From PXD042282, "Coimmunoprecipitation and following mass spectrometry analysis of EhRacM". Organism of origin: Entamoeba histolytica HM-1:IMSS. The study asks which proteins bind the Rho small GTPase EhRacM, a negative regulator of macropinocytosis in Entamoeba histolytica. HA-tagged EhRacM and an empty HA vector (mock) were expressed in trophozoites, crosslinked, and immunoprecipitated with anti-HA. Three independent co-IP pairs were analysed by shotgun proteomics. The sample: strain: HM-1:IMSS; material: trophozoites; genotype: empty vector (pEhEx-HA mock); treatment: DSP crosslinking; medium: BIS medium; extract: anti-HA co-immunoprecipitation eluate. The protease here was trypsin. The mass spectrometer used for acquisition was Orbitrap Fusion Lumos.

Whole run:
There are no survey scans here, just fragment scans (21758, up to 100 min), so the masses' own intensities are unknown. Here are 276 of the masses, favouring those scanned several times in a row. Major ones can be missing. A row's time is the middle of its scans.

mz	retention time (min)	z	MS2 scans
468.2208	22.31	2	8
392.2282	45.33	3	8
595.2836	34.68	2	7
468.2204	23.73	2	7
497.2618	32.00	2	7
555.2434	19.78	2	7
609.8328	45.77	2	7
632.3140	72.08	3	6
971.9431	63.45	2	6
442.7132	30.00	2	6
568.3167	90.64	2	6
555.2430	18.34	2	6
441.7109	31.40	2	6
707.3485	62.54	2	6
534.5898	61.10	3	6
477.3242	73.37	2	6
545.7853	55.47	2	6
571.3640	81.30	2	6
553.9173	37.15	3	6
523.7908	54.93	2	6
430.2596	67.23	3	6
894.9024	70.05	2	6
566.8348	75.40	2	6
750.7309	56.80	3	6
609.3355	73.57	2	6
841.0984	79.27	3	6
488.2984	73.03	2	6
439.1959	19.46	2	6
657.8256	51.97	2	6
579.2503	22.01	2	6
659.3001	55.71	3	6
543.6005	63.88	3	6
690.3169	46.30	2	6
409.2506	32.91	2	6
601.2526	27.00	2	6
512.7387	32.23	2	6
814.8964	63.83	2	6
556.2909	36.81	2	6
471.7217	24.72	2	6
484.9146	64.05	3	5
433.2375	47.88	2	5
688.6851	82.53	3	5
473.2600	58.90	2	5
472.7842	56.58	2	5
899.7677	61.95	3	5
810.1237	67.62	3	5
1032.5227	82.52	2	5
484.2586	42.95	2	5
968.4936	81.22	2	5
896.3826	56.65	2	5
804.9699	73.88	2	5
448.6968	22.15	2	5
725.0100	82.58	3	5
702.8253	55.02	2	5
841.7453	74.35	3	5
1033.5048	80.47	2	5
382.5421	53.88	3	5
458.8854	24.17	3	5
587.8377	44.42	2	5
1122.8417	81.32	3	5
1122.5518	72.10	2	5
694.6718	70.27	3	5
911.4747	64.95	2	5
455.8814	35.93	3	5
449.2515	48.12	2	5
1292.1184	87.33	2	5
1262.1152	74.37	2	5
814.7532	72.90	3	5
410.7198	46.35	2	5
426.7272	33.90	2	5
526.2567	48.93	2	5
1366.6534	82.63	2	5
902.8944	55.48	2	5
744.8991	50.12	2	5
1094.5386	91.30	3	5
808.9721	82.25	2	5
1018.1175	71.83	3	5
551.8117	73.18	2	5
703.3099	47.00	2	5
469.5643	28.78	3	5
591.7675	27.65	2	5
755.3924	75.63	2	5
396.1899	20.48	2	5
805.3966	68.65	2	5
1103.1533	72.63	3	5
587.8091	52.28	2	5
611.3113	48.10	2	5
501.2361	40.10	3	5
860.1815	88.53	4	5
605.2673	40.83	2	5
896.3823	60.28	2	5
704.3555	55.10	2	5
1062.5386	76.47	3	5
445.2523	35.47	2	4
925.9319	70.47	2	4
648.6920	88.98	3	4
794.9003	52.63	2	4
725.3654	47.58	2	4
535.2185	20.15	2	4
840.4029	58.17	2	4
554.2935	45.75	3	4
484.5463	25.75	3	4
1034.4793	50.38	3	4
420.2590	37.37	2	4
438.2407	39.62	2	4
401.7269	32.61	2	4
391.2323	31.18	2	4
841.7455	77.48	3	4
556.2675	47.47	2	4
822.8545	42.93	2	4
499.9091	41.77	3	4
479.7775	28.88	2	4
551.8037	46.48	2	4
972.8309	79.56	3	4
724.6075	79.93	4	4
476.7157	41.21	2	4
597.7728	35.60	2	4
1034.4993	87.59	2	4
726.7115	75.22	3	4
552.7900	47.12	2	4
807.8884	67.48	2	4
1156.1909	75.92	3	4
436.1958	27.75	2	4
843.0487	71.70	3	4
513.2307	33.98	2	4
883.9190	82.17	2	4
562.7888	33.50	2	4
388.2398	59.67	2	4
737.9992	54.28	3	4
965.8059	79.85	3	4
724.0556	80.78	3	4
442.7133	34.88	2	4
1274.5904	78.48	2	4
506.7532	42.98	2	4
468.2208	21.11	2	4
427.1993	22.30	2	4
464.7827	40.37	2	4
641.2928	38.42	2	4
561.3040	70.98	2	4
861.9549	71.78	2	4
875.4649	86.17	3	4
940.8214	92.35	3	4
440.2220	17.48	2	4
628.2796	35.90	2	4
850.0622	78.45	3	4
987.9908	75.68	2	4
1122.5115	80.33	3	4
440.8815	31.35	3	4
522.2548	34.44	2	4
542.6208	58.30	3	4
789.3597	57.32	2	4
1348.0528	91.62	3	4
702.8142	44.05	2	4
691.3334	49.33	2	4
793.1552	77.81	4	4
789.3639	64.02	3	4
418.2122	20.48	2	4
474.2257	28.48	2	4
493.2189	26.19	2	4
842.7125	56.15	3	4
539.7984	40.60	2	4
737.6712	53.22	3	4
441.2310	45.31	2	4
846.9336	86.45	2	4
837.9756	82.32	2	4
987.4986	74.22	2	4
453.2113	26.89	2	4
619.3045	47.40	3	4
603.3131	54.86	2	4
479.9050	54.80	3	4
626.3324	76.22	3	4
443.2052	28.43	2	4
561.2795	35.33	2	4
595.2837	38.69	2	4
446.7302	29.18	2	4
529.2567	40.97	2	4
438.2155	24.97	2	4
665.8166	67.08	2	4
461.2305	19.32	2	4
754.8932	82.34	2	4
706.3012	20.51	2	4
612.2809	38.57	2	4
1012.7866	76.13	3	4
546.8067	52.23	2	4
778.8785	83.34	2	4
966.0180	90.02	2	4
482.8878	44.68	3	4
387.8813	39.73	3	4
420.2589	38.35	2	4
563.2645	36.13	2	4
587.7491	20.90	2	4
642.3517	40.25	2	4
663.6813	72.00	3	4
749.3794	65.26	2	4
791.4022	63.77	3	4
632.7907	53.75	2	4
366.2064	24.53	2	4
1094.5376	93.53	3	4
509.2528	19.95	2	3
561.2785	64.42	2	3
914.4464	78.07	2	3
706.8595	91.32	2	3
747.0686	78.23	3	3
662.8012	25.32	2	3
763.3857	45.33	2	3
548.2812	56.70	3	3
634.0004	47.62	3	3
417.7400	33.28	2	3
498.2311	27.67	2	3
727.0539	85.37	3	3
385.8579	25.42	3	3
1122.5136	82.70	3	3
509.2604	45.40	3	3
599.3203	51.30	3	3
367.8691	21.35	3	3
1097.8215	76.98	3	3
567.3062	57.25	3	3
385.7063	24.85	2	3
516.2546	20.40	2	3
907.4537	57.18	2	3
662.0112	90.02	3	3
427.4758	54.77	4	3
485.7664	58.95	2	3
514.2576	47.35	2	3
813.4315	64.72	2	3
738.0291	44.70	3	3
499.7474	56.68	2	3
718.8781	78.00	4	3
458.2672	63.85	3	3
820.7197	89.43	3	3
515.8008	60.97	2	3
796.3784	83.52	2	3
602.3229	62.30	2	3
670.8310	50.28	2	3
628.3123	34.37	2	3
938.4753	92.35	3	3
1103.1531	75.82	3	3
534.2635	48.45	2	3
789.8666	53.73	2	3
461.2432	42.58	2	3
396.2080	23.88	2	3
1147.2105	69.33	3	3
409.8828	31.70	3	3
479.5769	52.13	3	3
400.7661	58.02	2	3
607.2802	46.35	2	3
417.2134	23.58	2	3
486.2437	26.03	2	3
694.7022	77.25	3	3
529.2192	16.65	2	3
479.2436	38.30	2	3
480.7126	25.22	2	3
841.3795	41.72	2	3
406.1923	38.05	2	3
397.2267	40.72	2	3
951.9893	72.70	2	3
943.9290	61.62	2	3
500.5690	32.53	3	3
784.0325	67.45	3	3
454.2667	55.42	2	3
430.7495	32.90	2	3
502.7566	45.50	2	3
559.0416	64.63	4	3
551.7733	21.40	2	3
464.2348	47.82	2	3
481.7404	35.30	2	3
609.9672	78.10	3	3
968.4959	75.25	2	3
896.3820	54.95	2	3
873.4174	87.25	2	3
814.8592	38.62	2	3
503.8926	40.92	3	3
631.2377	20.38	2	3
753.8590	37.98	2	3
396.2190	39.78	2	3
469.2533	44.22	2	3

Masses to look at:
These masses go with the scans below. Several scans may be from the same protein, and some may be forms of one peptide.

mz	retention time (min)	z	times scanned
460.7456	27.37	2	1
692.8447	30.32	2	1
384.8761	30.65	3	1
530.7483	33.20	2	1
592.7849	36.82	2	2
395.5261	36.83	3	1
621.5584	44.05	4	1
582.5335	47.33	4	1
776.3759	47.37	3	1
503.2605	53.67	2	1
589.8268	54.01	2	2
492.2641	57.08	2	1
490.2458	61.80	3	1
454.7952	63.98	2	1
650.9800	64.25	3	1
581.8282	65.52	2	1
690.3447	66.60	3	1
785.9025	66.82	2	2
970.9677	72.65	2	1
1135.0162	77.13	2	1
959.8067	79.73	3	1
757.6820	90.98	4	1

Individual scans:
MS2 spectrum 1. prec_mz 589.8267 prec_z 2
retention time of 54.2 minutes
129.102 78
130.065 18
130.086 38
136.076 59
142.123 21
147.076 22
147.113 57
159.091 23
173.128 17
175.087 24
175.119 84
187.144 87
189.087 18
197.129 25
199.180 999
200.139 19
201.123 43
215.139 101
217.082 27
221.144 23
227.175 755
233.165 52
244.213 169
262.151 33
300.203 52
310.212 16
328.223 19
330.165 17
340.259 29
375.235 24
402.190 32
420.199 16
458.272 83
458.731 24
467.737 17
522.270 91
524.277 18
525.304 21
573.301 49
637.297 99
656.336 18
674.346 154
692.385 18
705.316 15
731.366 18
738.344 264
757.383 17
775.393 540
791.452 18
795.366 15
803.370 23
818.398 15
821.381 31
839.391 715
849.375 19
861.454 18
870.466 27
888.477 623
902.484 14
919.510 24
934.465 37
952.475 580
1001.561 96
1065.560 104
Top candidate: ILITTDM[+15.9949]LSR (99%)
Protein: RNA helicase (EHI_093900, C4LYI1)
Identified fragments:
175.119	y1
262.151	y2
375.235	y3
522.270	y4
637.297	y5
738.344	y6
839.391	y7
420.199	y7 2+
952.475	y8
1065.560	y9
227.175	b2
340.259	b3
458.272	y4-CH4SO
573.301	y5-CH4SO
674.346	y6-CH4SO
775.393	y7-CH4SO
821.381	y7-H2O
888.477	y8-CH4SO
934.465	y8-H2O
467.737	y8-H2O 2+
1001.561	y9-CH4SO
524.277	y9-H2O 2+
199.180	a2
173.128	int(LS-CO)
187.144	int(IT-CO)
189.087	int(TD-CO)
197.129	int(IT-H2O)
201.123	int(LS)
215.139	int(IT)
217.082	int(TD)
310.212	int(LIT-H2O)
328.223	int(LIT)

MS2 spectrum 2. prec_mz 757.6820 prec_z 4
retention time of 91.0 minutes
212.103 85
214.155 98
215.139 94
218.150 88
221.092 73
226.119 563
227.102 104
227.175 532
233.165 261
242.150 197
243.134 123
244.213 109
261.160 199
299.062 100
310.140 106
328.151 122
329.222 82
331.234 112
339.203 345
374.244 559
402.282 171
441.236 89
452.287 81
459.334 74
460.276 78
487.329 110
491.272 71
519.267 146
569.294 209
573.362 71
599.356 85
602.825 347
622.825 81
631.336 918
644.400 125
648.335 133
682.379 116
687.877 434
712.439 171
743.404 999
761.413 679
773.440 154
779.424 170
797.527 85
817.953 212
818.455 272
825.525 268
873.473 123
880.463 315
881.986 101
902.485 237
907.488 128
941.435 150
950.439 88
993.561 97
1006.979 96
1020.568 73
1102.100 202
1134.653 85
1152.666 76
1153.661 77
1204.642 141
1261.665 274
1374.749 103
Top candidate: ILFLPQLPETLQIFLGPNLHPEDVKR (99%)
Protein: Xaa-Pro dipeptidase (EHI_010070, C4M0S1)
Identified fragments:
402.282	y3
743.404	y6
880.463	y7
1204.642	y10
602.825	y10 2+
1261.665	y11
631.336	y11 2+
1374.749	y12
687.877	y12 2+
761.413	y13 2+
817.953	y14 2+
881.986	y15 2+
1102.100	y19 2+
227.175	b2
374.244	b3
487.329	b4
712.439	b6
825.525	b7
1152.666	b10
622.825	y11-NH3 2+
873.473	y15-NH3 2+
1134.653	b10-H2O
459.334	a4
797.527	a7
212.103	int(PN)
214.155	int(QL-CO)
215.139	int(TL)
226.119	int(PQ)
227.102	int(PE)
233.165	int(LF-CO)
242.150	int(QL)
261.160	int(LF)
310.140	int(PET-H2O)
328.151	int(PET)
339.203	int(LPQ)
441.236	int(LPET)
452.287	int(LPQL)
569.294	int(PETLQ)
682.379	int(PETLQI)
818.455	y14 2+ M+1
1153.661	b10 M+1
Likely co-fragmented peptide: DKDQFFEM[+15.9949]LNNRPFTLIEEALEIAK (4+, m/z 757.63): y2 218.150, y3 331.234, y4 460.276, y5 573.362, y6 644.400, y7 773.440, y8 902.485

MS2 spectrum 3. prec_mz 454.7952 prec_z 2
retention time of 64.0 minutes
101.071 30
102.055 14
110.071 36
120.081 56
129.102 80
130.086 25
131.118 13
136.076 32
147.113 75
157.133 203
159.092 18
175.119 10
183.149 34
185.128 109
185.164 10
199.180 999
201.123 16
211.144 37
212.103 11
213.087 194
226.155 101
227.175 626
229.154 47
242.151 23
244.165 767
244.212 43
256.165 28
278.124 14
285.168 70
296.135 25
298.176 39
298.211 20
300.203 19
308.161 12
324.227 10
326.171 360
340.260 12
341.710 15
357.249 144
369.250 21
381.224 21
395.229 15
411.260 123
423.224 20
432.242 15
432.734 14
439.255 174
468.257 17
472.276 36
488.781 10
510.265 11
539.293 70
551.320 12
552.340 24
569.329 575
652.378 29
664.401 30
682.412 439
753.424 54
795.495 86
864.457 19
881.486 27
Top candidate: IIIPDIPK (99%)
Protein: Xaa-Pro dipeptidase (EHI_010070, C4M0S1)
Identified fragments:
147.113	y1
244.165	y2
357.249	y3
472.276	y4
569.329	y5
285.168	y5 2+
682.412	y6
341.710	y6 2+
795.495	y7
227.175	b2
340.260	b3
552.340	b5
129.102	y1-H2O
130.086	y1-NH3
226.155	y2-H2O
551.320	y5-H2O
664.401	y6-H2O
199.180	a2
183.149	int(IP-CO)
211.144	int(IP)
213.087	int(PD)
324.227	int(IIP)
326.171	int(IPD)
423.224	int(PDIP)
439.255	int(IIPD)

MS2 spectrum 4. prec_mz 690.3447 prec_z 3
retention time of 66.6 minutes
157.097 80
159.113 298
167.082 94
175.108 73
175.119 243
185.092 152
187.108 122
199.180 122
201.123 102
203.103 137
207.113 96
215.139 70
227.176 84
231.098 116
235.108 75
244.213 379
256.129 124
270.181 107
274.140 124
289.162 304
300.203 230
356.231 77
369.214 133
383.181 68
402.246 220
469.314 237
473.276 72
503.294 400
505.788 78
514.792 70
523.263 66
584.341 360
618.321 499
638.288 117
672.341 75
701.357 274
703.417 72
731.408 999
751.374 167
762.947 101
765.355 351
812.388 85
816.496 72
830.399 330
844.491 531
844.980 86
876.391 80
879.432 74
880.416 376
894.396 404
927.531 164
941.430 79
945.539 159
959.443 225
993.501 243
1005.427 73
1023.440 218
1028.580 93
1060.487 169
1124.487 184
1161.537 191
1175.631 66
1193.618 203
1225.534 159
Top candidate: KGVAIDFITTEEM[+15.9949]DTINR (99%)
Protein: RNA helicase (EHI_093900, C4LYI1)
Identified fragments:
175.119	y1
289.162	y2
402.246	y3
503.294	y4
618.321	y5
765.355	y6
383.181	y6 2+
894.396	y7
1023.440	y8
1124.487	y9
1225.534	y10
356.231	b4
469.314	b5
584.341	b6
731.408	b7
844.491	b8
945.539	b9
473.276	b9 2+
1175.631	b11
701.357	y6-CH4SO
830.399	y7-CH4SO
876.391	y7-H2O
959.443	y8-CH4SO
1005.427	y8-H2O
1060.487	y9-CH4SO
1161.537	y10-CH4SO
927.531	b9-H2O
1028.580	b10-H2O
514.792	b10-H2O 2+
703.417	a7
816.496	a8
157.097	int(GV)
175.108	int(TT-CO)
185.092	int(TT-H2O)
203.103	int(TT)
215.139	int(IT)
231.098	int(TE)

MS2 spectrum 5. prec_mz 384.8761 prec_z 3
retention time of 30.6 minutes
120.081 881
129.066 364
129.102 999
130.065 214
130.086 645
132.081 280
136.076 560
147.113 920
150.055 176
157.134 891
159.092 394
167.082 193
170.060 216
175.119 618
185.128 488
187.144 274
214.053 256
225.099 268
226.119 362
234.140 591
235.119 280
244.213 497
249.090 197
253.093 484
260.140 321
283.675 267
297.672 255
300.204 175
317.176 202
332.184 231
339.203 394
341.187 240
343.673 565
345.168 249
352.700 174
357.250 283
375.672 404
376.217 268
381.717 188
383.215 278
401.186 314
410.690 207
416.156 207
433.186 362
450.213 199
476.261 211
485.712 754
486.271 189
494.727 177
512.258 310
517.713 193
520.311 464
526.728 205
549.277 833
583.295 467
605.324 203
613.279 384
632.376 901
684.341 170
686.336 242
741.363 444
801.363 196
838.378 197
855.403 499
Top candidate: LAINGTAEAHR (99%)
Protein: Xaa-Pro dipeptidase (EHI_010070, C4M0S1)
Identified fragments:
175.119	y1
383.215	y3
512.258	y4
583.295	y5
684.341	y6
741.363	y7
855.403	y8
185.128	b2
838.378	y8-NH3
157.134	a2

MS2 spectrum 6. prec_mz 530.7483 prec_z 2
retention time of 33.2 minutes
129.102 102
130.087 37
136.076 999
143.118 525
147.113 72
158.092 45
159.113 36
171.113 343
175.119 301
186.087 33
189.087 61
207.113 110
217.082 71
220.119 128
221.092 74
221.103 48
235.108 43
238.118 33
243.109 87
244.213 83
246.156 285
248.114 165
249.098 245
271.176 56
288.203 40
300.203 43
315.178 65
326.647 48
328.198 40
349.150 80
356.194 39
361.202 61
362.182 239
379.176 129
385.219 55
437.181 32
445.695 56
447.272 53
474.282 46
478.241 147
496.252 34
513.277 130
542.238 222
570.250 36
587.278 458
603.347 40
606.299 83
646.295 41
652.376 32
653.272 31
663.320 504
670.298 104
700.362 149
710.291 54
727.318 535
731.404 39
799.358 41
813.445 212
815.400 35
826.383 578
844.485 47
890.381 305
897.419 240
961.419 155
Top candidate: VAYGQYGM[+15.9949]R (99%)
Protein: Xaa-Pro dipeptidase (EHI_010070, C4M0S1)
Identified fragments:
175.119	y1
379.176	y3
542.238	y4
670.298	y5
727.318	y6
890.381	y7
445.695	y7 2+
961.419	y8
171.113	b2
158.092	y1-NH3
315.178	y3-CH4SO
478.241	y4-CH4SO
606.299	y5-CH4SO
653.272	y5-NH3
663.320	y6-CH4SO
710.291	y6-NH3
826.383	y7-CH4SO
437.181	y7-NH3 2+
897.419	y8-CH4SO
143.118	a2
186.087	int(GQ)
207.113	int(AY-CO)
221.092	int(YG)
235.108	int(AY)
349.150	int(YGQ)
136.076	imm. Y

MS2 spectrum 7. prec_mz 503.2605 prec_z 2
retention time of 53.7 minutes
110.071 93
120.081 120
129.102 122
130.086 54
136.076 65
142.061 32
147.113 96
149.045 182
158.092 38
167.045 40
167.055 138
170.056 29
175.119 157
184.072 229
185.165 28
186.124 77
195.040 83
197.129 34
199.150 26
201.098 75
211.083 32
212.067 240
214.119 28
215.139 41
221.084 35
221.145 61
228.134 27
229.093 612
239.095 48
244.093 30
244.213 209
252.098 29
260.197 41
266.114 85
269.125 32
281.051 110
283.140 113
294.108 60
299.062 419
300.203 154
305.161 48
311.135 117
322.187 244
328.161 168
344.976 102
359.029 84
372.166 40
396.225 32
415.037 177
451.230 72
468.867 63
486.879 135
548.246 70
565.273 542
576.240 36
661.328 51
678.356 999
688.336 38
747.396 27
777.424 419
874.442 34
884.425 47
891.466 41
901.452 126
Top candidate: NNVLNEFR (99%)
Protein: RNA helicase (EHI_093900, C4LYI1)
Identified fragments:
175.119	y1
322.187	y2
451.230	y3
565.273	y4
283.140	y4 2+
678.356	y5
777.424	y6
891.466	y7
229.093	b2
328.161	b3
158.092	y1-NH3
305.161	y2-NH3
548.246	y4-NH3
661.328	y5-NH3
874.442	y7-NH3
211.083	b2-H2O
212.067	b2-NH3
311.135	b3-NH3
201.098	a2
186.124	int(NV-CO)
214.119	int(NV)
228.134	int(LN)
244.093	int(NE)
120.081	imm. F

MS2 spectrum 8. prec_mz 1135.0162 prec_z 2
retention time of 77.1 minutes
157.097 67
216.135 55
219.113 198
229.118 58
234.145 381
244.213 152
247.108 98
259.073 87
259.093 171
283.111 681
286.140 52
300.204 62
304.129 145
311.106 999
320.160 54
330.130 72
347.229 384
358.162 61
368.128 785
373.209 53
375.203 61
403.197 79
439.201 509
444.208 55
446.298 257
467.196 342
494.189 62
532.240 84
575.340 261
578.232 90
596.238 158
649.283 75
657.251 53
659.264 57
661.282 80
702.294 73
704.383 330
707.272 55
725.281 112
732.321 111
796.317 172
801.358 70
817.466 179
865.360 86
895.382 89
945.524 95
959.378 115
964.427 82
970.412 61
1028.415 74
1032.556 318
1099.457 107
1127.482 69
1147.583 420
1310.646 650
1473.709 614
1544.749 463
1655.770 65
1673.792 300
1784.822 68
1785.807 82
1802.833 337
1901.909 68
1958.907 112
Top candidate: M[+15.9949]YGVEEAYYDSQIEEVLSK (99%)
Protein: Xaa-Pro dipeptidase (EHI_010070, C4M0S1)
Identified fragments:
234.145	y2
347.229	y3
446.298	y4
575.340	y5
704.383	y6
817.466	y7
945.524	y8
1032.556	y9
1147.583	y10
1310.646	y11
1473.709	y12
1544.749	y13
1673.792	y14
1802.833	y15
1901.909	y16
1958.907	y17
311.106	b2
368.128	b3
467.196	b4
596.238	b5
725.281	b6
796.317	b7
959.378	b8
216.135	y2-H2O
1655.770	y14-H2O
1784.822	y15-H2O
1785.807	y15-NH3
247.108	b2-CH4SO
304.129	b3-CH4SO
403.197	b4-CH4SO
532.240	b5-CH4SO
578.232	b5-H2O
661.282	b6-CH4SO
707.272	b6-H2O
732.321	b7-CH4SO
895.382	b8-CH4SO
283.111	a2
439.201	a4
157.097	int(GV)
229.118	int(VE)
259.093	int(EE)
286.140	int(GVE)
320.160	int(YGV)
330.130	int(EEA)
358.162	int(VEE)
444.208	int(DSQI)
494.189	int(YDSQ)

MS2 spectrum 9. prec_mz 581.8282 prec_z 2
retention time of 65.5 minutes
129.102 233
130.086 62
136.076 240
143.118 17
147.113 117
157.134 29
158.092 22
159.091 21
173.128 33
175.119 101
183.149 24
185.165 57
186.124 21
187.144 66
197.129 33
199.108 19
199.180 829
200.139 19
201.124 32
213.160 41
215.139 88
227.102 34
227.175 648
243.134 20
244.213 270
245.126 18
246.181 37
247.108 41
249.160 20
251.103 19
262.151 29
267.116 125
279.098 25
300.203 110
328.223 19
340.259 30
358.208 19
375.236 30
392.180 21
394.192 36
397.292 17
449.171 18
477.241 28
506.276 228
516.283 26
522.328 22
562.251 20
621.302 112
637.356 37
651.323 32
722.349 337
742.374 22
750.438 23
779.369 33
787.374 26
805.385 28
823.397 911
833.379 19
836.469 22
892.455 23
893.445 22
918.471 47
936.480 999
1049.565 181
Compared with scan 1, this peptide measures about 16.00 Da lighter. The peaks in common include that scan's b2, b3, y1, y2 and y3. Moved by the same mass: that scan's y4 to 506.276, y5 to 621.302, y6 to 722.349, y7 to 823.397, y8 to 936.480.
Top candidate: ILITTDMLSR (99%)
Protein: RNA helicase (EHI_093900, C4LYI1)
Identified fragments:
175.119	y1
262.151	y2
375.236	y3
506.276	y4
621.302	y5
722.349	y6
823.397	y7
936.480	y8
1049.565	y9
227.175	b2
340.259	b3
158.092	y1-NH3
245.126	y2-NH3
358.208	y3-NH3
805.385	y7-H2O
918.471	y8-H2O
516.283	y9-H2O 2+
199.180	a2
173.128	int(LS-CO)
187.144	int(IT-CO)
197.129	int(IT-H2O)
201.124	int(LS)
215.139	int(IT)
328.223	int(LIT)
449.171	int(TTDM)

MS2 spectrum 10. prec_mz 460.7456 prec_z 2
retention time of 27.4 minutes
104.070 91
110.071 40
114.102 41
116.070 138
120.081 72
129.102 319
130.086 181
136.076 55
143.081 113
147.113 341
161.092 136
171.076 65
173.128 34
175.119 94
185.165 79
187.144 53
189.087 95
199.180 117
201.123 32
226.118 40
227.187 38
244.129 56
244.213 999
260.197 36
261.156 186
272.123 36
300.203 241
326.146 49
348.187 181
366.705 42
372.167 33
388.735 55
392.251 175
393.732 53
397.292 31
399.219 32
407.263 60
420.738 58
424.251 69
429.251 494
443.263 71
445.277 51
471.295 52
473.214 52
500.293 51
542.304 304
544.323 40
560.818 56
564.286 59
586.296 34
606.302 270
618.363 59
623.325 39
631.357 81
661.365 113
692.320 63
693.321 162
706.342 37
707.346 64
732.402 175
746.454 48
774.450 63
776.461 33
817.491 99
Top candidate: STTSHFLK (99%)
Protein: Xaa-Pro dipeptidase (EHI_010070, C4M0S1)
Identified fragments:
147.113	y1
260.197	y2
407.263	y3
544.323	y4
631.357	y5
732.402	y6
366.705	y6 2+
189.087	b2
129.102	y1-H2O
130.086	y1-NH3
171.076	b2-H2O
272.123	b3-H2O
161.092	a2
110.071	imm. H
120.081	imm. F

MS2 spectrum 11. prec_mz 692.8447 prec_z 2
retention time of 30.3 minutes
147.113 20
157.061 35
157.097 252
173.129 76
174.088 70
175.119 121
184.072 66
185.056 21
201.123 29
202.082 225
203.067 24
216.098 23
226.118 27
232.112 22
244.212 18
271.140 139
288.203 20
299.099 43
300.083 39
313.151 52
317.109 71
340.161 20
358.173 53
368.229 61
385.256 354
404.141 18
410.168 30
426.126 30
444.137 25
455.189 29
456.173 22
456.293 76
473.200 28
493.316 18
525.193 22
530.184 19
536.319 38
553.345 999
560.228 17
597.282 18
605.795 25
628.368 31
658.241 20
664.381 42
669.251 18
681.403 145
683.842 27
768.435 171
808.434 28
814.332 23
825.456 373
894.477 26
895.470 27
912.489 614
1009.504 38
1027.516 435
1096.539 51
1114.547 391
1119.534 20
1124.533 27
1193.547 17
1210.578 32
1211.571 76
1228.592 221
Top candidate: GVNSDSGSQPAPIR (99%)
Protein: Xaa-Pro dipeptidase (EHI_010070, C4M0S1)
Identified fragments:
175.119	y1
288.203	y2
385.256	y3
456.293	y4
553.345	y5
681.403	y6
768.435	y7
825.456	y8
912.489	y9
1027.516	y10
1114.547	y11
1228.592	y12
157.097	b2
271.140	b3
358.173	b4
473.200	b5
560.228	b6
1210.578	b13
368.229	y3-NH3
536.319	y5-NH3
664.381	y6-NH3
808.434	y8-NH3
894.477	y9-H2O
895.470	y9-NH3
1009.504	y10-H2O
1096.539	y11-H2O
1211.571	y12-NH3
605.795	y12-H2O 2+
340.161	b4-H2O
455.189	b5-H2O
456.173	b5-NH3
814.332	b9-H2O
1193.547	b13-NH3
683.842	prec-H2O 2+
174.088	int(NS-CO)
184.072	int(NS-H2O)
185.056	int(SD-H2O)
202.082	int(NS)
203.067	int(SD)
216.098	int(SQ)
226.118	int(QP)
299.099	int(NSD-H2O)
313.151	int(SQP)
317.109	int(NSD)
404.141	int(NSDS)

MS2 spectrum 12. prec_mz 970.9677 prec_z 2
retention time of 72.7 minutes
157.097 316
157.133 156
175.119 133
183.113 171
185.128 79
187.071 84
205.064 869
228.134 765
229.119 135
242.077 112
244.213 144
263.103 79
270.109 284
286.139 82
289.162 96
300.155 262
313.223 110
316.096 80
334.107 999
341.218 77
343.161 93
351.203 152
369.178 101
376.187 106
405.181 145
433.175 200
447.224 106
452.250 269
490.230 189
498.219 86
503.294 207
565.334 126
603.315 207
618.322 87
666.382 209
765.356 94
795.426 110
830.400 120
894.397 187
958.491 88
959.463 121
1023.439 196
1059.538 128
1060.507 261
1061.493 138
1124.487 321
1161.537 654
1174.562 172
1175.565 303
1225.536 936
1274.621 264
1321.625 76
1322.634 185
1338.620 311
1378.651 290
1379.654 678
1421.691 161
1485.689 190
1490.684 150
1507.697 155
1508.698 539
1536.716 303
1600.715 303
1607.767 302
Against scan 4, the neutral mass is about 128.09 Da lighter. Recurring here: scan 4's y2, y4, y5, y6, y7, y8, y9 and y10. Moved by the same mass: that scan's b4 to 228.134 (b3 here), b5 to 341.218 (b4 here), b7 to 603.315 (b6 here).
Top candidate: GVAIDFITTEEM[+15.9949]DTINR (99%)
Protein: RNA helicase (EHI_093900, C4LYI1)
Identified fragments:
175.119	y1
289.162	y2
503.294	y4
618.322	y5
765.356	y6
894.397	y7
1023.439	y8
1124.487	y9
1225.536	y10
1338.620	y11
1485.689	y12
1600.715	y13
157.097	b2
228.134	b3
341.218	b4
603.315	b6
830.400	y7-CH4SO
1161.537	y10-CH4SO
1274.621	y11-CH4SO
1421.691	y12-CH4SO
1536.716	y13-CH4SO
313.223	a4
300.155	int(AID)
376.187	int(IDF)
447.224	int(AIDF)
Likely co-fragmented peptide: M[+15.9949]GEVEGFDTYETLTGFK (2+, m/z 970.44): b2 205.064, b3 334.107, y3 351.203, b4 433.175, y4 452.250, y5 565.334, y6 666.382, y7 795.426, y8 958.491, y9 1059.538, y10 1174.562, y11 1321.625, y12 1378.651, y13 1507.697

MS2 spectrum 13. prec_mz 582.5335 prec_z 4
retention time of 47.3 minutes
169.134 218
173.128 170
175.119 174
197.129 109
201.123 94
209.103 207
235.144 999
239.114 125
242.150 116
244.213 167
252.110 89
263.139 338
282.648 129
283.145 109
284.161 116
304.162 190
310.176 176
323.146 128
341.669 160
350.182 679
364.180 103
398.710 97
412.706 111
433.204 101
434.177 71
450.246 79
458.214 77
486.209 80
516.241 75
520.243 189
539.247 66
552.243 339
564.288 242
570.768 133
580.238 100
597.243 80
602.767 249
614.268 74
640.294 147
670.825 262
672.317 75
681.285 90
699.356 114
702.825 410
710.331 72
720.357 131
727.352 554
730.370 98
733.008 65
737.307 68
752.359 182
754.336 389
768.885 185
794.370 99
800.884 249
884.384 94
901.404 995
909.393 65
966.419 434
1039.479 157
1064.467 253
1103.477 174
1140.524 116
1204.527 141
Top candidate: LQAHNYPVSITHGDLTM[+15.9949]EER (99%)
Protein: RNA helicase (EHI_093900, C4LYI1)
Identified fragments:
175.119	y1
304.162	y2
433.204	y3
580.238	y4
681.285	y5
794.370	y6
909.393	y7
966.419	y8
1103.477	y9
552.243	y9 2+
1204.527	y10
602.767	y10 2+
702.825	y12 2+
752.359	y13 2+
800.884	y14 2+
672.317	y17 3+
242.150	b2
450.246	b4
564.288	b5
282.648	b5 2+
727.352	b6
364.180	b6 2+
412.706	b7 2+
516.241	y4-CH4SO
730.370	y6-CH4SO
1039.479	y9-CH4SO
520.243	y9-CH4SO 2+
1140.524	y10-CH4SO
570.768	y10-CH4SO 2+
670.825	y12-CH4SO 2+
720.357	y13-CH4SO 2+
768.885	y14-CH4SO 2+
710.331	b6-NH3
699.356	a6
284.161	int(PVS)
323.146	int(AHN)
486.209	int(AHNY)

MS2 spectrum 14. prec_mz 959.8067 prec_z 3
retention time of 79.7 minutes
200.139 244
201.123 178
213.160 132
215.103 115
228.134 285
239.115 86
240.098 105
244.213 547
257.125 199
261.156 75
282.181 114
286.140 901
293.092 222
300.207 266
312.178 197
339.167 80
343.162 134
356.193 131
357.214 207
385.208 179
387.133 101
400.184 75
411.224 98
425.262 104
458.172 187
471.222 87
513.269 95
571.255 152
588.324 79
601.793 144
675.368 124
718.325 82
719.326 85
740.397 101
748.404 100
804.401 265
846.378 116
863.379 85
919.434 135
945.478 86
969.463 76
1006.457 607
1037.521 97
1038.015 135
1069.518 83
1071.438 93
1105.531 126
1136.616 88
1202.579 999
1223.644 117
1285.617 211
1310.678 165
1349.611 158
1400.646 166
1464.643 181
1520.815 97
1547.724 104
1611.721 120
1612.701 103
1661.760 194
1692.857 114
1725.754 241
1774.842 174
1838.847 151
Top candidate: GIDVQQVSLVINFDM[+15.9949]PVSDESYIHR (99%)
Protein: RNA helicase (EHI_093900, C4LYI1)
Identified fragments:
312.178	y2
425.262	y3
588.324	y4
675.368	y5
804.401	y6
919.434	y7
1006.457	y8
1105.531	y9
1202.579	y10
601.793	y10 2+
1349.611	y11
1464.643	y12
1611.721	y13
1725.754	y14
863.379	y14 2+
1838.847	y15
969.463	y16 2+
1069.518	y18 2+
286.140	b3
385.208	b4
513.269	b5
740.397	b7
1285.617	y11-CH4SO
1400.646	y12-CH4SO
1661.760	y14-CH4SO
1774.842	y15-CH4SO
1037.521	y18-CH4SO 2+
357.214	a4
200.139	int(VQ-CO)
201.123	int(SL)
213.160	int(LV)
215.103	int(DV)
228.134	int(VQ)
257.125	int(QQ)
343.162	int(DVQ)
356.193	int(VQQ)
471.222	int(DVQQ)
1038.015	y18-CH4SO 2+ M+1

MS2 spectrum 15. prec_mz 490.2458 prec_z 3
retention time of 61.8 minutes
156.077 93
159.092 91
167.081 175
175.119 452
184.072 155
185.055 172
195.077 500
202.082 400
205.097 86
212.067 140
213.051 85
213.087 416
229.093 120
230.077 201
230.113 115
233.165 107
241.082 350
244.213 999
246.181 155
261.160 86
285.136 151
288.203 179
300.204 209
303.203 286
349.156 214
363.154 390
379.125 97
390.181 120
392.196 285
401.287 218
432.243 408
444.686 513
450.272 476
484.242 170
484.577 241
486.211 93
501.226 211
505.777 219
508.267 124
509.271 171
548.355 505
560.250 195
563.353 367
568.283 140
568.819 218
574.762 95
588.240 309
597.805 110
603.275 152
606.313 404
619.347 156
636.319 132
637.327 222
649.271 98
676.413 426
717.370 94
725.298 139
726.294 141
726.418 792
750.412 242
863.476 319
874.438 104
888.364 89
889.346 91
Top candidate: QESNFHYLFGVK (99%)
Protein: Xaa-Pro dipeptidase (EHI_010070, C4M0S1)
Identified fragments:
246.181	y2
303.203	y3
450.272	y4
563.353	y5
726.418	y6
863.476	y7
432.243	y7 2+
505.777	y8 2+
606.313	y10 2+
597.805	y10-NH3 2+
241.082	b2-NH3
588.240	b5-H2O
725.298	b6-H2O
363.154	b6-H2O 2+
888.364	b7-H2O
889.346	b7-NH3
444.686	b7-H2O 2+
501.226	b8-H2O 2+
574.762	b9-H2O 2+
603.275	b10-H2O 2+
230.113	a2
484.242	prec-H2O 3+
184.072	int(SN-H2O)
202.082	int(SN)
205.097	int(FG)
233.165	int(LF-CO)
261.160	int(LF)
285.136	int(FH)
486.211	int(SNFH)
484.577	prec-H2O 3+ M+1

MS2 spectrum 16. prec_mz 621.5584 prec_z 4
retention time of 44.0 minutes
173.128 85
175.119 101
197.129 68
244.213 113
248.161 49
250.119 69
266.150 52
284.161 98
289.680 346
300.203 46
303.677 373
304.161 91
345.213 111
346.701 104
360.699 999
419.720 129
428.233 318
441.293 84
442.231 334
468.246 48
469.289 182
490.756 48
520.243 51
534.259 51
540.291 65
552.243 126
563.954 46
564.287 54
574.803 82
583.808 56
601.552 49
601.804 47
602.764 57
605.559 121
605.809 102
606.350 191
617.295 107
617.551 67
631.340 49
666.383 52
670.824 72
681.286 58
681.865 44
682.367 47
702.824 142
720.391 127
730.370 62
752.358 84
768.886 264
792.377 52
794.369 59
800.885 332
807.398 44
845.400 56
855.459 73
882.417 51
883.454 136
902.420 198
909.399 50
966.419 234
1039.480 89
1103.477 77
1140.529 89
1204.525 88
Compared with scan 13, this peptide measures about 156.10 Da heavier. Shared peaks include scan 13's y8, y9, y9 2+, y10, y10 2+, y12 2+, y13 2+ and y14 2+. Moved by the same mass, divided by the ion's charge: that scan's b4 to 606.350 (b5 here), b5 to 720.391 (b6 here), b5 2+ to 360.699 (b6 2+ here), b6 to 883.454 (b7 here), b6 2+ to 442.231 (b7 2+ here).
Top candidate: RLQAHNYPVSITHGDLTM[+15.9949]EER (99%)
Protein: RNA helicase (EHI_093900, C4LYI1)
Identified fragments:
175.119	y1
304.161	y2
681.286	y5
794.369	y6
909.399	y7
966.419	y8
1103.477	y9
552.243	y9 2+
1204.525	y10
602.764	y10 2+
702.824	y12 2+
752.358	y13 2+
800.885	y14 2+
534.259	y14 3+
882.417	y15 2+
469.289	b4
606.350	b5
303.677	b5 2+
720.391	b6
360.699	b6 2+
883.454	b7
442.231	b7 2+
490.756	b8 2+
540.291	b9 2+
583.808	b10 2+
563.954	b15 3+
730.370	y6-CH4SO
845.400	y7-CH4SO
902.420	y8-CH4SO
1039.480	y9-CH4SO
520.243	y9-CH4SO 2+
1140.529	y10-CH4SO
670.824	y12-CH4SO 2+
768.886	y14-CH4SO 2+
792.377	y14-NH3 2+
574.803	b10-H2O 2+
631.340	b11-H2O 2+
681.865	b12-H2O 2+
441.293	a4
855.459	a7
605.559	prec-CH4SO 4+
197.129	int(PV)
266.150	int(PVS-H2O)
284.161	int(PVS)
564.287	b15 3+ M+1
605.809	prec-CH4SO 4+ M+1
682.367	b12-H2O 2+ M+1

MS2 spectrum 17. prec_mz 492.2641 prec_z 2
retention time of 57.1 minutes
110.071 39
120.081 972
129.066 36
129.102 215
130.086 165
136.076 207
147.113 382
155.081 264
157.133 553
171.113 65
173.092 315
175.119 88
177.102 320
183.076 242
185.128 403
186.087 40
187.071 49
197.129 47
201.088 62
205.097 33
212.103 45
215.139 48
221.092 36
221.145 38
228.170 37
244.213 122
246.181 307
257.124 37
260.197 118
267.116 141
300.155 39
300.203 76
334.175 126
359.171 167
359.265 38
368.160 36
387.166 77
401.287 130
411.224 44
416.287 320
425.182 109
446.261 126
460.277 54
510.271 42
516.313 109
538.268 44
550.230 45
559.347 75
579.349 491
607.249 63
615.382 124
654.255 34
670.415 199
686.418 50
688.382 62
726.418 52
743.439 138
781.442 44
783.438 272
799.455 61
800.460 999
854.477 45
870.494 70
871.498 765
Top candidate: EAGFYGIVK (99%)
Protein: Xaa-Pro dipeptidase (EHI_010070, C4M0S1)
Identified fragments:
147.113	y1
246.181	y2
359.265	y3
416.287	y4
579.349	y5
726.418	y6
783.438	y7
854.477	y8
201.088	b2
129.102	y1-H2O
130.086	y1-NH3
228.170	y2-H2O
183.076	b2-H2O
387.166	b4-H2O
550.230	b5-H2O
607.249	b6-H2O
173.092	a2
334.175	int(YGI)
368.160	int(GFY)
425.182	int(GFYG)
120.081	imm. F
136.076	imm. Y
Likely co-fragmented peptide: IAGGAVDLLR (2+, m/z 492.80): y1 175.119, b2 185.128, y3 401.287, y4 516.313, y5 615.382, y6 686.418, y7 743.439, y8 800.460, y9 871.498

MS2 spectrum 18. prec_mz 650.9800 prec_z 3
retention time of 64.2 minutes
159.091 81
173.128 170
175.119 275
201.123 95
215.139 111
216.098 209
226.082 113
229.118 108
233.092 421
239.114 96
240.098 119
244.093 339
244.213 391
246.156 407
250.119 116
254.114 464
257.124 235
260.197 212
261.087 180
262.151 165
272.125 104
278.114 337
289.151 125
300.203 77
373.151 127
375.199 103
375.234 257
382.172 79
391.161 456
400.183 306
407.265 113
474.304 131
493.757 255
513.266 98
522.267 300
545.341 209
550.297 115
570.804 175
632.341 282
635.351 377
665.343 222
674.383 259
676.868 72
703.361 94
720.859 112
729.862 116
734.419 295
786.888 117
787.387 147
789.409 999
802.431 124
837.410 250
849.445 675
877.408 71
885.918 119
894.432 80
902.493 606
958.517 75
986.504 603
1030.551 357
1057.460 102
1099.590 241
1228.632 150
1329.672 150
Top candidate: YNTNETELHDVLFEAR (99%)
Protein: Xaa-Pro dipeptidase (EHI_010070, C4M0S1)
Identified fragments:
175.119	y1
246.156	y2
375.199	y3
522.267	y4
635.351	y5
734.419	y6
849.445	y7
986.504	y8
493.757	y8 2+
1099.590	y9
550.297	y9 2+
1228.632	y10
1329.672	y11
665.343	y11 2+
729.862	y12 2+
786.888	y13 2+
837.410	y14 2+
894.432	y15 2+
278.114	b2
720.859	y12-H2O 2+
885.918	y15-NH3 2+
261.087	b2-NH3
250.119	a2
787.387	y13 2+ M+1

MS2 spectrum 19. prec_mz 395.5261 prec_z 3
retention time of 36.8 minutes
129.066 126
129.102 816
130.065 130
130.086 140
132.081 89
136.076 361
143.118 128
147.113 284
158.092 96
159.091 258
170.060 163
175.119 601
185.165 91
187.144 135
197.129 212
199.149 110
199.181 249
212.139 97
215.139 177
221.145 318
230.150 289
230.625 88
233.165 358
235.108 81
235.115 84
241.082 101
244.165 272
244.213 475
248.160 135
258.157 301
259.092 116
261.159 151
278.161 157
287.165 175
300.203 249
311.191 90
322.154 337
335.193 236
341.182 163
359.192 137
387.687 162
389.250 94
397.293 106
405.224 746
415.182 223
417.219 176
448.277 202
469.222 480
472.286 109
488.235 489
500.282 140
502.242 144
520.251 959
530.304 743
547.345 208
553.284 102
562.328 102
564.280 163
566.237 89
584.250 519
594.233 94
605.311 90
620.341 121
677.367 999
Top candidate: TKEEIDFM[+15.9949]R (99%)
Protein: Xaa-Pro dipeptidase (EHI_010070, C4M0S1)
Identified fragments:
175.119	y1
322.154	y2
469.222	y3
235.115	y3 2+
584.250	y4
230.150	b2
359.192	b3
488.235	b4
158.092	y1-NH3
258.157	y2-CH4SO
405.224	y3-CH4SO
520.251	y4-CH4SO
566.237	y4-H2O
212.139	b2-H2O
341.182	b3-H2O

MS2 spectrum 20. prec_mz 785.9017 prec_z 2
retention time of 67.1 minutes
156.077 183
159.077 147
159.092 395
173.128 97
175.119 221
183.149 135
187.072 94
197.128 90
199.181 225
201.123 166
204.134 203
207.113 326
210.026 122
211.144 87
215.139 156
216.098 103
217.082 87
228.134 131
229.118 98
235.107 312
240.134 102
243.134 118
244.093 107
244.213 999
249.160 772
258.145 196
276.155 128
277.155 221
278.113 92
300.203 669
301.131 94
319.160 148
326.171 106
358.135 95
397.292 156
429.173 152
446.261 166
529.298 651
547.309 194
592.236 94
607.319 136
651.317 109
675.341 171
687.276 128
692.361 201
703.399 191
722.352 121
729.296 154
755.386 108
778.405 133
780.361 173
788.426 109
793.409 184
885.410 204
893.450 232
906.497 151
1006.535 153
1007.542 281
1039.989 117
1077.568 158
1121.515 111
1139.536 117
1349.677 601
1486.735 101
Top candidate: YATDLTLTYPIN[+0.9840]GK (98%)
Protein: Xaa-Pro dipeptidase (EHI_010070, C4M0S1)
Identified fragments:
204.134	y2
319.160	y3
529.298	y5
692.361	y6
793.409	y7
906.497	y8
1007.542	y9
235.107	b2
778.405	b7
675.341	y6-NH3
207.113	a2
326.171	int(PIN[+0.9840])

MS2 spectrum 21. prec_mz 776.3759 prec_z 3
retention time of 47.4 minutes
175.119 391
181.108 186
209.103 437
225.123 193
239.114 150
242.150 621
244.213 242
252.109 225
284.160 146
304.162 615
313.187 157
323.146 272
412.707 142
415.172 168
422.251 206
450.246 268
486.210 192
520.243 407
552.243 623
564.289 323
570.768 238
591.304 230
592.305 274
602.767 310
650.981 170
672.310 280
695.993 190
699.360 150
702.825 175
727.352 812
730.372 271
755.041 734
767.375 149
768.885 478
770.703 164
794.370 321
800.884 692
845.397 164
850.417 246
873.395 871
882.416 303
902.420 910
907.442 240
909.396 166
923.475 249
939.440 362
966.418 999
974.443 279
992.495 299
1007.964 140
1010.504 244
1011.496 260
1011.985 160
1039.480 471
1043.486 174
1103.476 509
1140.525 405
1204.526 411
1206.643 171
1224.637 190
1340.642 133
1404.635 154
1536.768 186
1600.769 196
Same neutral mass as scan 13, at another charge and at about the same time. Shared peaks include scan 13's y8, y9, y9 2+, y10, y10 2+, y12 2+, y14 2+ and y17 3+.
Top candidate: LQAHNYPVSITHGDLTM[+15.9949]EER (99%)
Protein: RNA helicase (EHI_093900, C4LYI1)
Identified fragments:
175.119	y1
304.162	y2
794.370	y6
909.396	y7
966.418	y8
1103.476	y9
552.243	y9 2+
1204.526	y10
602.767	y10 2+
1404.635	y12
702.825	y12 2+
1600.769	y14
800.884	y14 2+
882.416	y15 2+
939.440	y16 2+
1007.964	y17 2+
672.310	y17 3+
1043.486	y18 2+
695.993	y18 3+
242.150	b2
313.187	b3
450.246	b4
564.289	b5
727.352	b6
412.707	b7 2+
923.475	b8
1010.504	b9
1224.637	b11
767.375	b14 2+
730.372	y6-CH4SO
845.397	y7-CH4SO
902.420	y8-CH4SO
1039.480	y9-CH4SO
520.243	y9-CH4SO 2+
1140.525	y10-CH4SO
570.768	y10-CH4SO 2+
1340.642	y12-CH4SO
1536.768	y14-CH4SO
768.885	y14-CH4SO 2+
850.417	y15-CH4SO 2+
907.442	y16-CH4SO 2+
225.123	b2-NH3
992.495	b9-H2O
422.251	a4
699.360	a6
755.041	prec-CH4SO 3+
770.703	prec-NH3 3+
181.108	int(AH-CO)
209.103	int(AH)
239.114	int(TH)
252.109	int(HN)
284.160	int(PVS)
323.146	int(AHN)
415.172	int(HNY)
486.210	int(AHNY)

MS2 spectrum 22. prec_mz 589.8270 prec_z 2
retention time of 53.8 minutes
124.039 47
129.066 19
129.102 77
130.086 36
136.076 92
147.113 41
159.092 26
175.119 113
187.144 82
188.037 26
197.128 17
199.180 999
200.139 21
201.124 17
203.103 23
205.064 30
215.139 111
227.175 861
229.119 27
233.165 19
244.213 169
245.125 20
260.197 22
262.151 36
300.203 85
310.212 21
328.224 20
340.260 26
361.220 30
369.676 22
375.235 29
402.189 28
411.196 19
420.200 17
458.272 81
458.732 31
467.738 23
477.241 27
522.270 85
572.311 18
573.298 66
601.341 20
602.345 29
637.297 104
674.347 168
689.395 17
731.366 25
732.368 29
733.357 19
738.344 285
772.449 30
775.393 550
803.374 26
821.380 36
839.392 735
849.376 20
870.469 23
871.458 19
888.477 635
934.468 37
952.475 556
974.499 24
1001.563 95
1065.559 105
The same precursor as scan 1 and at about the same time. Recurring here: scan 1's y3, y4, y5, y6, y7, y7 2+, y8 and y9.
Top candidate: ILITTDM[+15.9949]LSR (99%)
Protein: RNA helicase (EHI_093900, C4LYI1)
Identified fragments:
175.119	y1
262.151	y2
375.235	y3
522.270	y4
637.297	y5
738.344	y6
369.676	y6 2+
839.392	y7
420.200	y7 2+
952.475	y8
1065.559	y9
227.175	b2
340.260	b3
245.125	y2-NH3
458.272	y4-CH4SO
573.298	y5-CH4SO
674.347	y6-CH4SO
775.393	y7-CH4SO
821.380	y7-H2O
411.196	y7-H2O 2+
888.477	y8-CH4SO
934.468	y8-H2O
467.738	y8-H2O 2+
1001.563	y9-CH4SO
199.180	a2
187.144	int(IT-CO)
197.128	int(IT-H2O)
201.124	int(LS)
203.103	int(TT)
215.139	int(IT)
310.212	int(LIT-H2O)
328.224	int(LIT)

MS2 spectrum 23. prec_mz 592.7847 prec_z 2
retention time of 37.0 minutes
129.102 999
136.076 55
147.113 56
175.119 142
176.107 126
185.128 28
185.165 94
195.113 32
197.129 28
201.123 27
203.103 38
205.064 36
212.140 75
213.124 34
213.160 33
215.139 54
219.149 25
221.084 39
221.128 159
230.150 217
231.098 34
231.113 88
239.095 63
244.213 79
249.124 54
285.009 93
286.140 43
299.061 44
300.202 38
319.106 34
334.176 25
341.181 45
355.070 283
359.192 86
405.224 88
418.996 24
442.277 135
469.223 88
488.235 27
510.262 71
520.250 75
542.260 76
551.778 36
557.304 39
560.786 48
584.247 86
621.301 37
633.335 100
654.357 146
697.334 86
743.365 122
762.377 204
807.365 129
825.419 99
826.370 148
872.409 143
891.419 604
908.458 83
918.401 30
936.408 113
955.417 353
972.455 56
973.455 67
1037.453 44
The same neutral mass as scan 19, at another charge and at about the same time. Shared peaks include scan 19's b2, b3, b4, y1, y3 and y4.
Top candidate: TKEEIDFM[+15.9949]R (99%)
Protein: Xaa-Pro dipeptidase (EHI_010070, C4M0S1)
Identified fragments:
175.119	y1
469.223	y3
584.247	y4
697.334	y5
826.370	y6
955.417	y7
542.260	y8 2+
230.150	b2
359.192	b3
488.235	b4
405.224	y3-CH4SO
520.250	y4-CH4SO
633.335	y5-CH4SO
762.377	y6-CH4SO
891.419	y7-CH4SO
510.262	y8-CH4SO 2+
212.140	b2-H2O
213.124	b2-NH3
341.181	b3-H2O
560.786	prec-CH4SO 2+

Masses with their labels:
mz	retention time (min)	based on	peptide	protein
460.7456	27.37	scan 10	STTSHFLK	Xaa-Pro dipeptidase (C4M0S1)
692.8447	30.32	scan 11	GVNSDSGSQPAPIR	Xaa-Pro dipeptidase (C4M0S1)
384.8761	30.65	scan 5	LAINGTAEAHR	Xaa-Pro dipeptidase (C4M0S1)
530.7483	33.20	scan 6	VAYGQYGM[+15.9949]R	Xaa-Pro dipeptidase (C4M0S1)
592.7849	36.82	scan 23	TKEEIDFM[+15.9949]R	Xaa-Pro dipeptidase (C4M0S1)
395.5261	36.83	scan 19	TKEEIDFM[+15.9949]R	Xaa-Pro dipeptidase (C4M0S1)
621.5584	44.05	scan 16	RLQAHNYPVSITHGDLTM[+15.9949]EER	RNA helicase (C4LYI1)
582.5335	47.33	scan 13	LQAHNYPVSITHGDLTM[+15.9949]EER	RNA helicase (C4LYI1)
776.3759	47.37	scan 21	LQAHNYPVSITHGDLTM[+15.9949]EER	RNA helicase (C4LYI1)
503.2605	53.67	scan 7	NNVLNEFR	RNA helicase (C4LYI1)
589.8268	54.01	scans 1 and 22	ILITTDM[+15.9949]LSR	RNA helicase (C4LYI1)
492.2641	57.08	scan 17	EAGFYGIVK	Xaa-Pro dipeptidase (C4M0S1)
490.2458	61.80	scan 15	QESNFHYLFGVK	Xaa-Pro dipeptidase (C4M0S1)
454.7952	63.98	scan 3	IIIPDIPK	Xaa-Pro dipeptidase (C4M0S1)
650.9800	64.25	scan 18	YNTNETELHDVLFEAR	Xaa-Pro dipeptidase (C4M0S1)
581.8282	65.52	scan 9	ILITTDMLSR	RNA helicase (C4LYI1)
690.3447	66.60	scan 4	KGVAIDFITTEEM[+15.9949]DTINR	RNA helicase (C4LYI1)
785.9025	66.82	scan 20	YATDLTLTYPIN[+0.9840]GK	Xaa-Pro dipeptidase (C4M0S1)
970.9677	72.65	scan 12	GVAIDFITTEEM[+15.9949]DTINR	RNA helicase (C4LYI1)
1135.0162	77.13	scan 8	M[+15.9949]YGVEEAYYDSQIEEVLSK	Xaa-Pro dipeptidase (C4M0S1)
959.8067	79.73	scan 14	GIDVQQVSLVINFDM[+15.9949]PVSDESYIHR	RNA helicase (C4LYI1)
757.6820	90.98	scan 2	ILFLPQLPETLQIFLGPNLHPEDVKR	Xaa-Pro dipeptidase (C4M0S1)

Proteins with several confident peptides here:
- Scans 1, 4, 7, 9, 12, 13, 14, 16, 21 and 22: 7 peptides of RNA helicase (EHI_093900, C4LYI1). These scans cover residues 276-304, 310-344 and 354-371 of its 391 residues.
- Scans 2, 3, 5, 6, 8, 10, 11, 15, 17, 18, 19, 20 and 23: 12 peptides of Xaa-Pro dipeptidase (EHI_010070, C4M0S1). These scans cover residues 4-11, 15-22, 56-76, 82-126, 138-151, 158-173, 177-196, 218-226 and 273-286 of its 471 residues.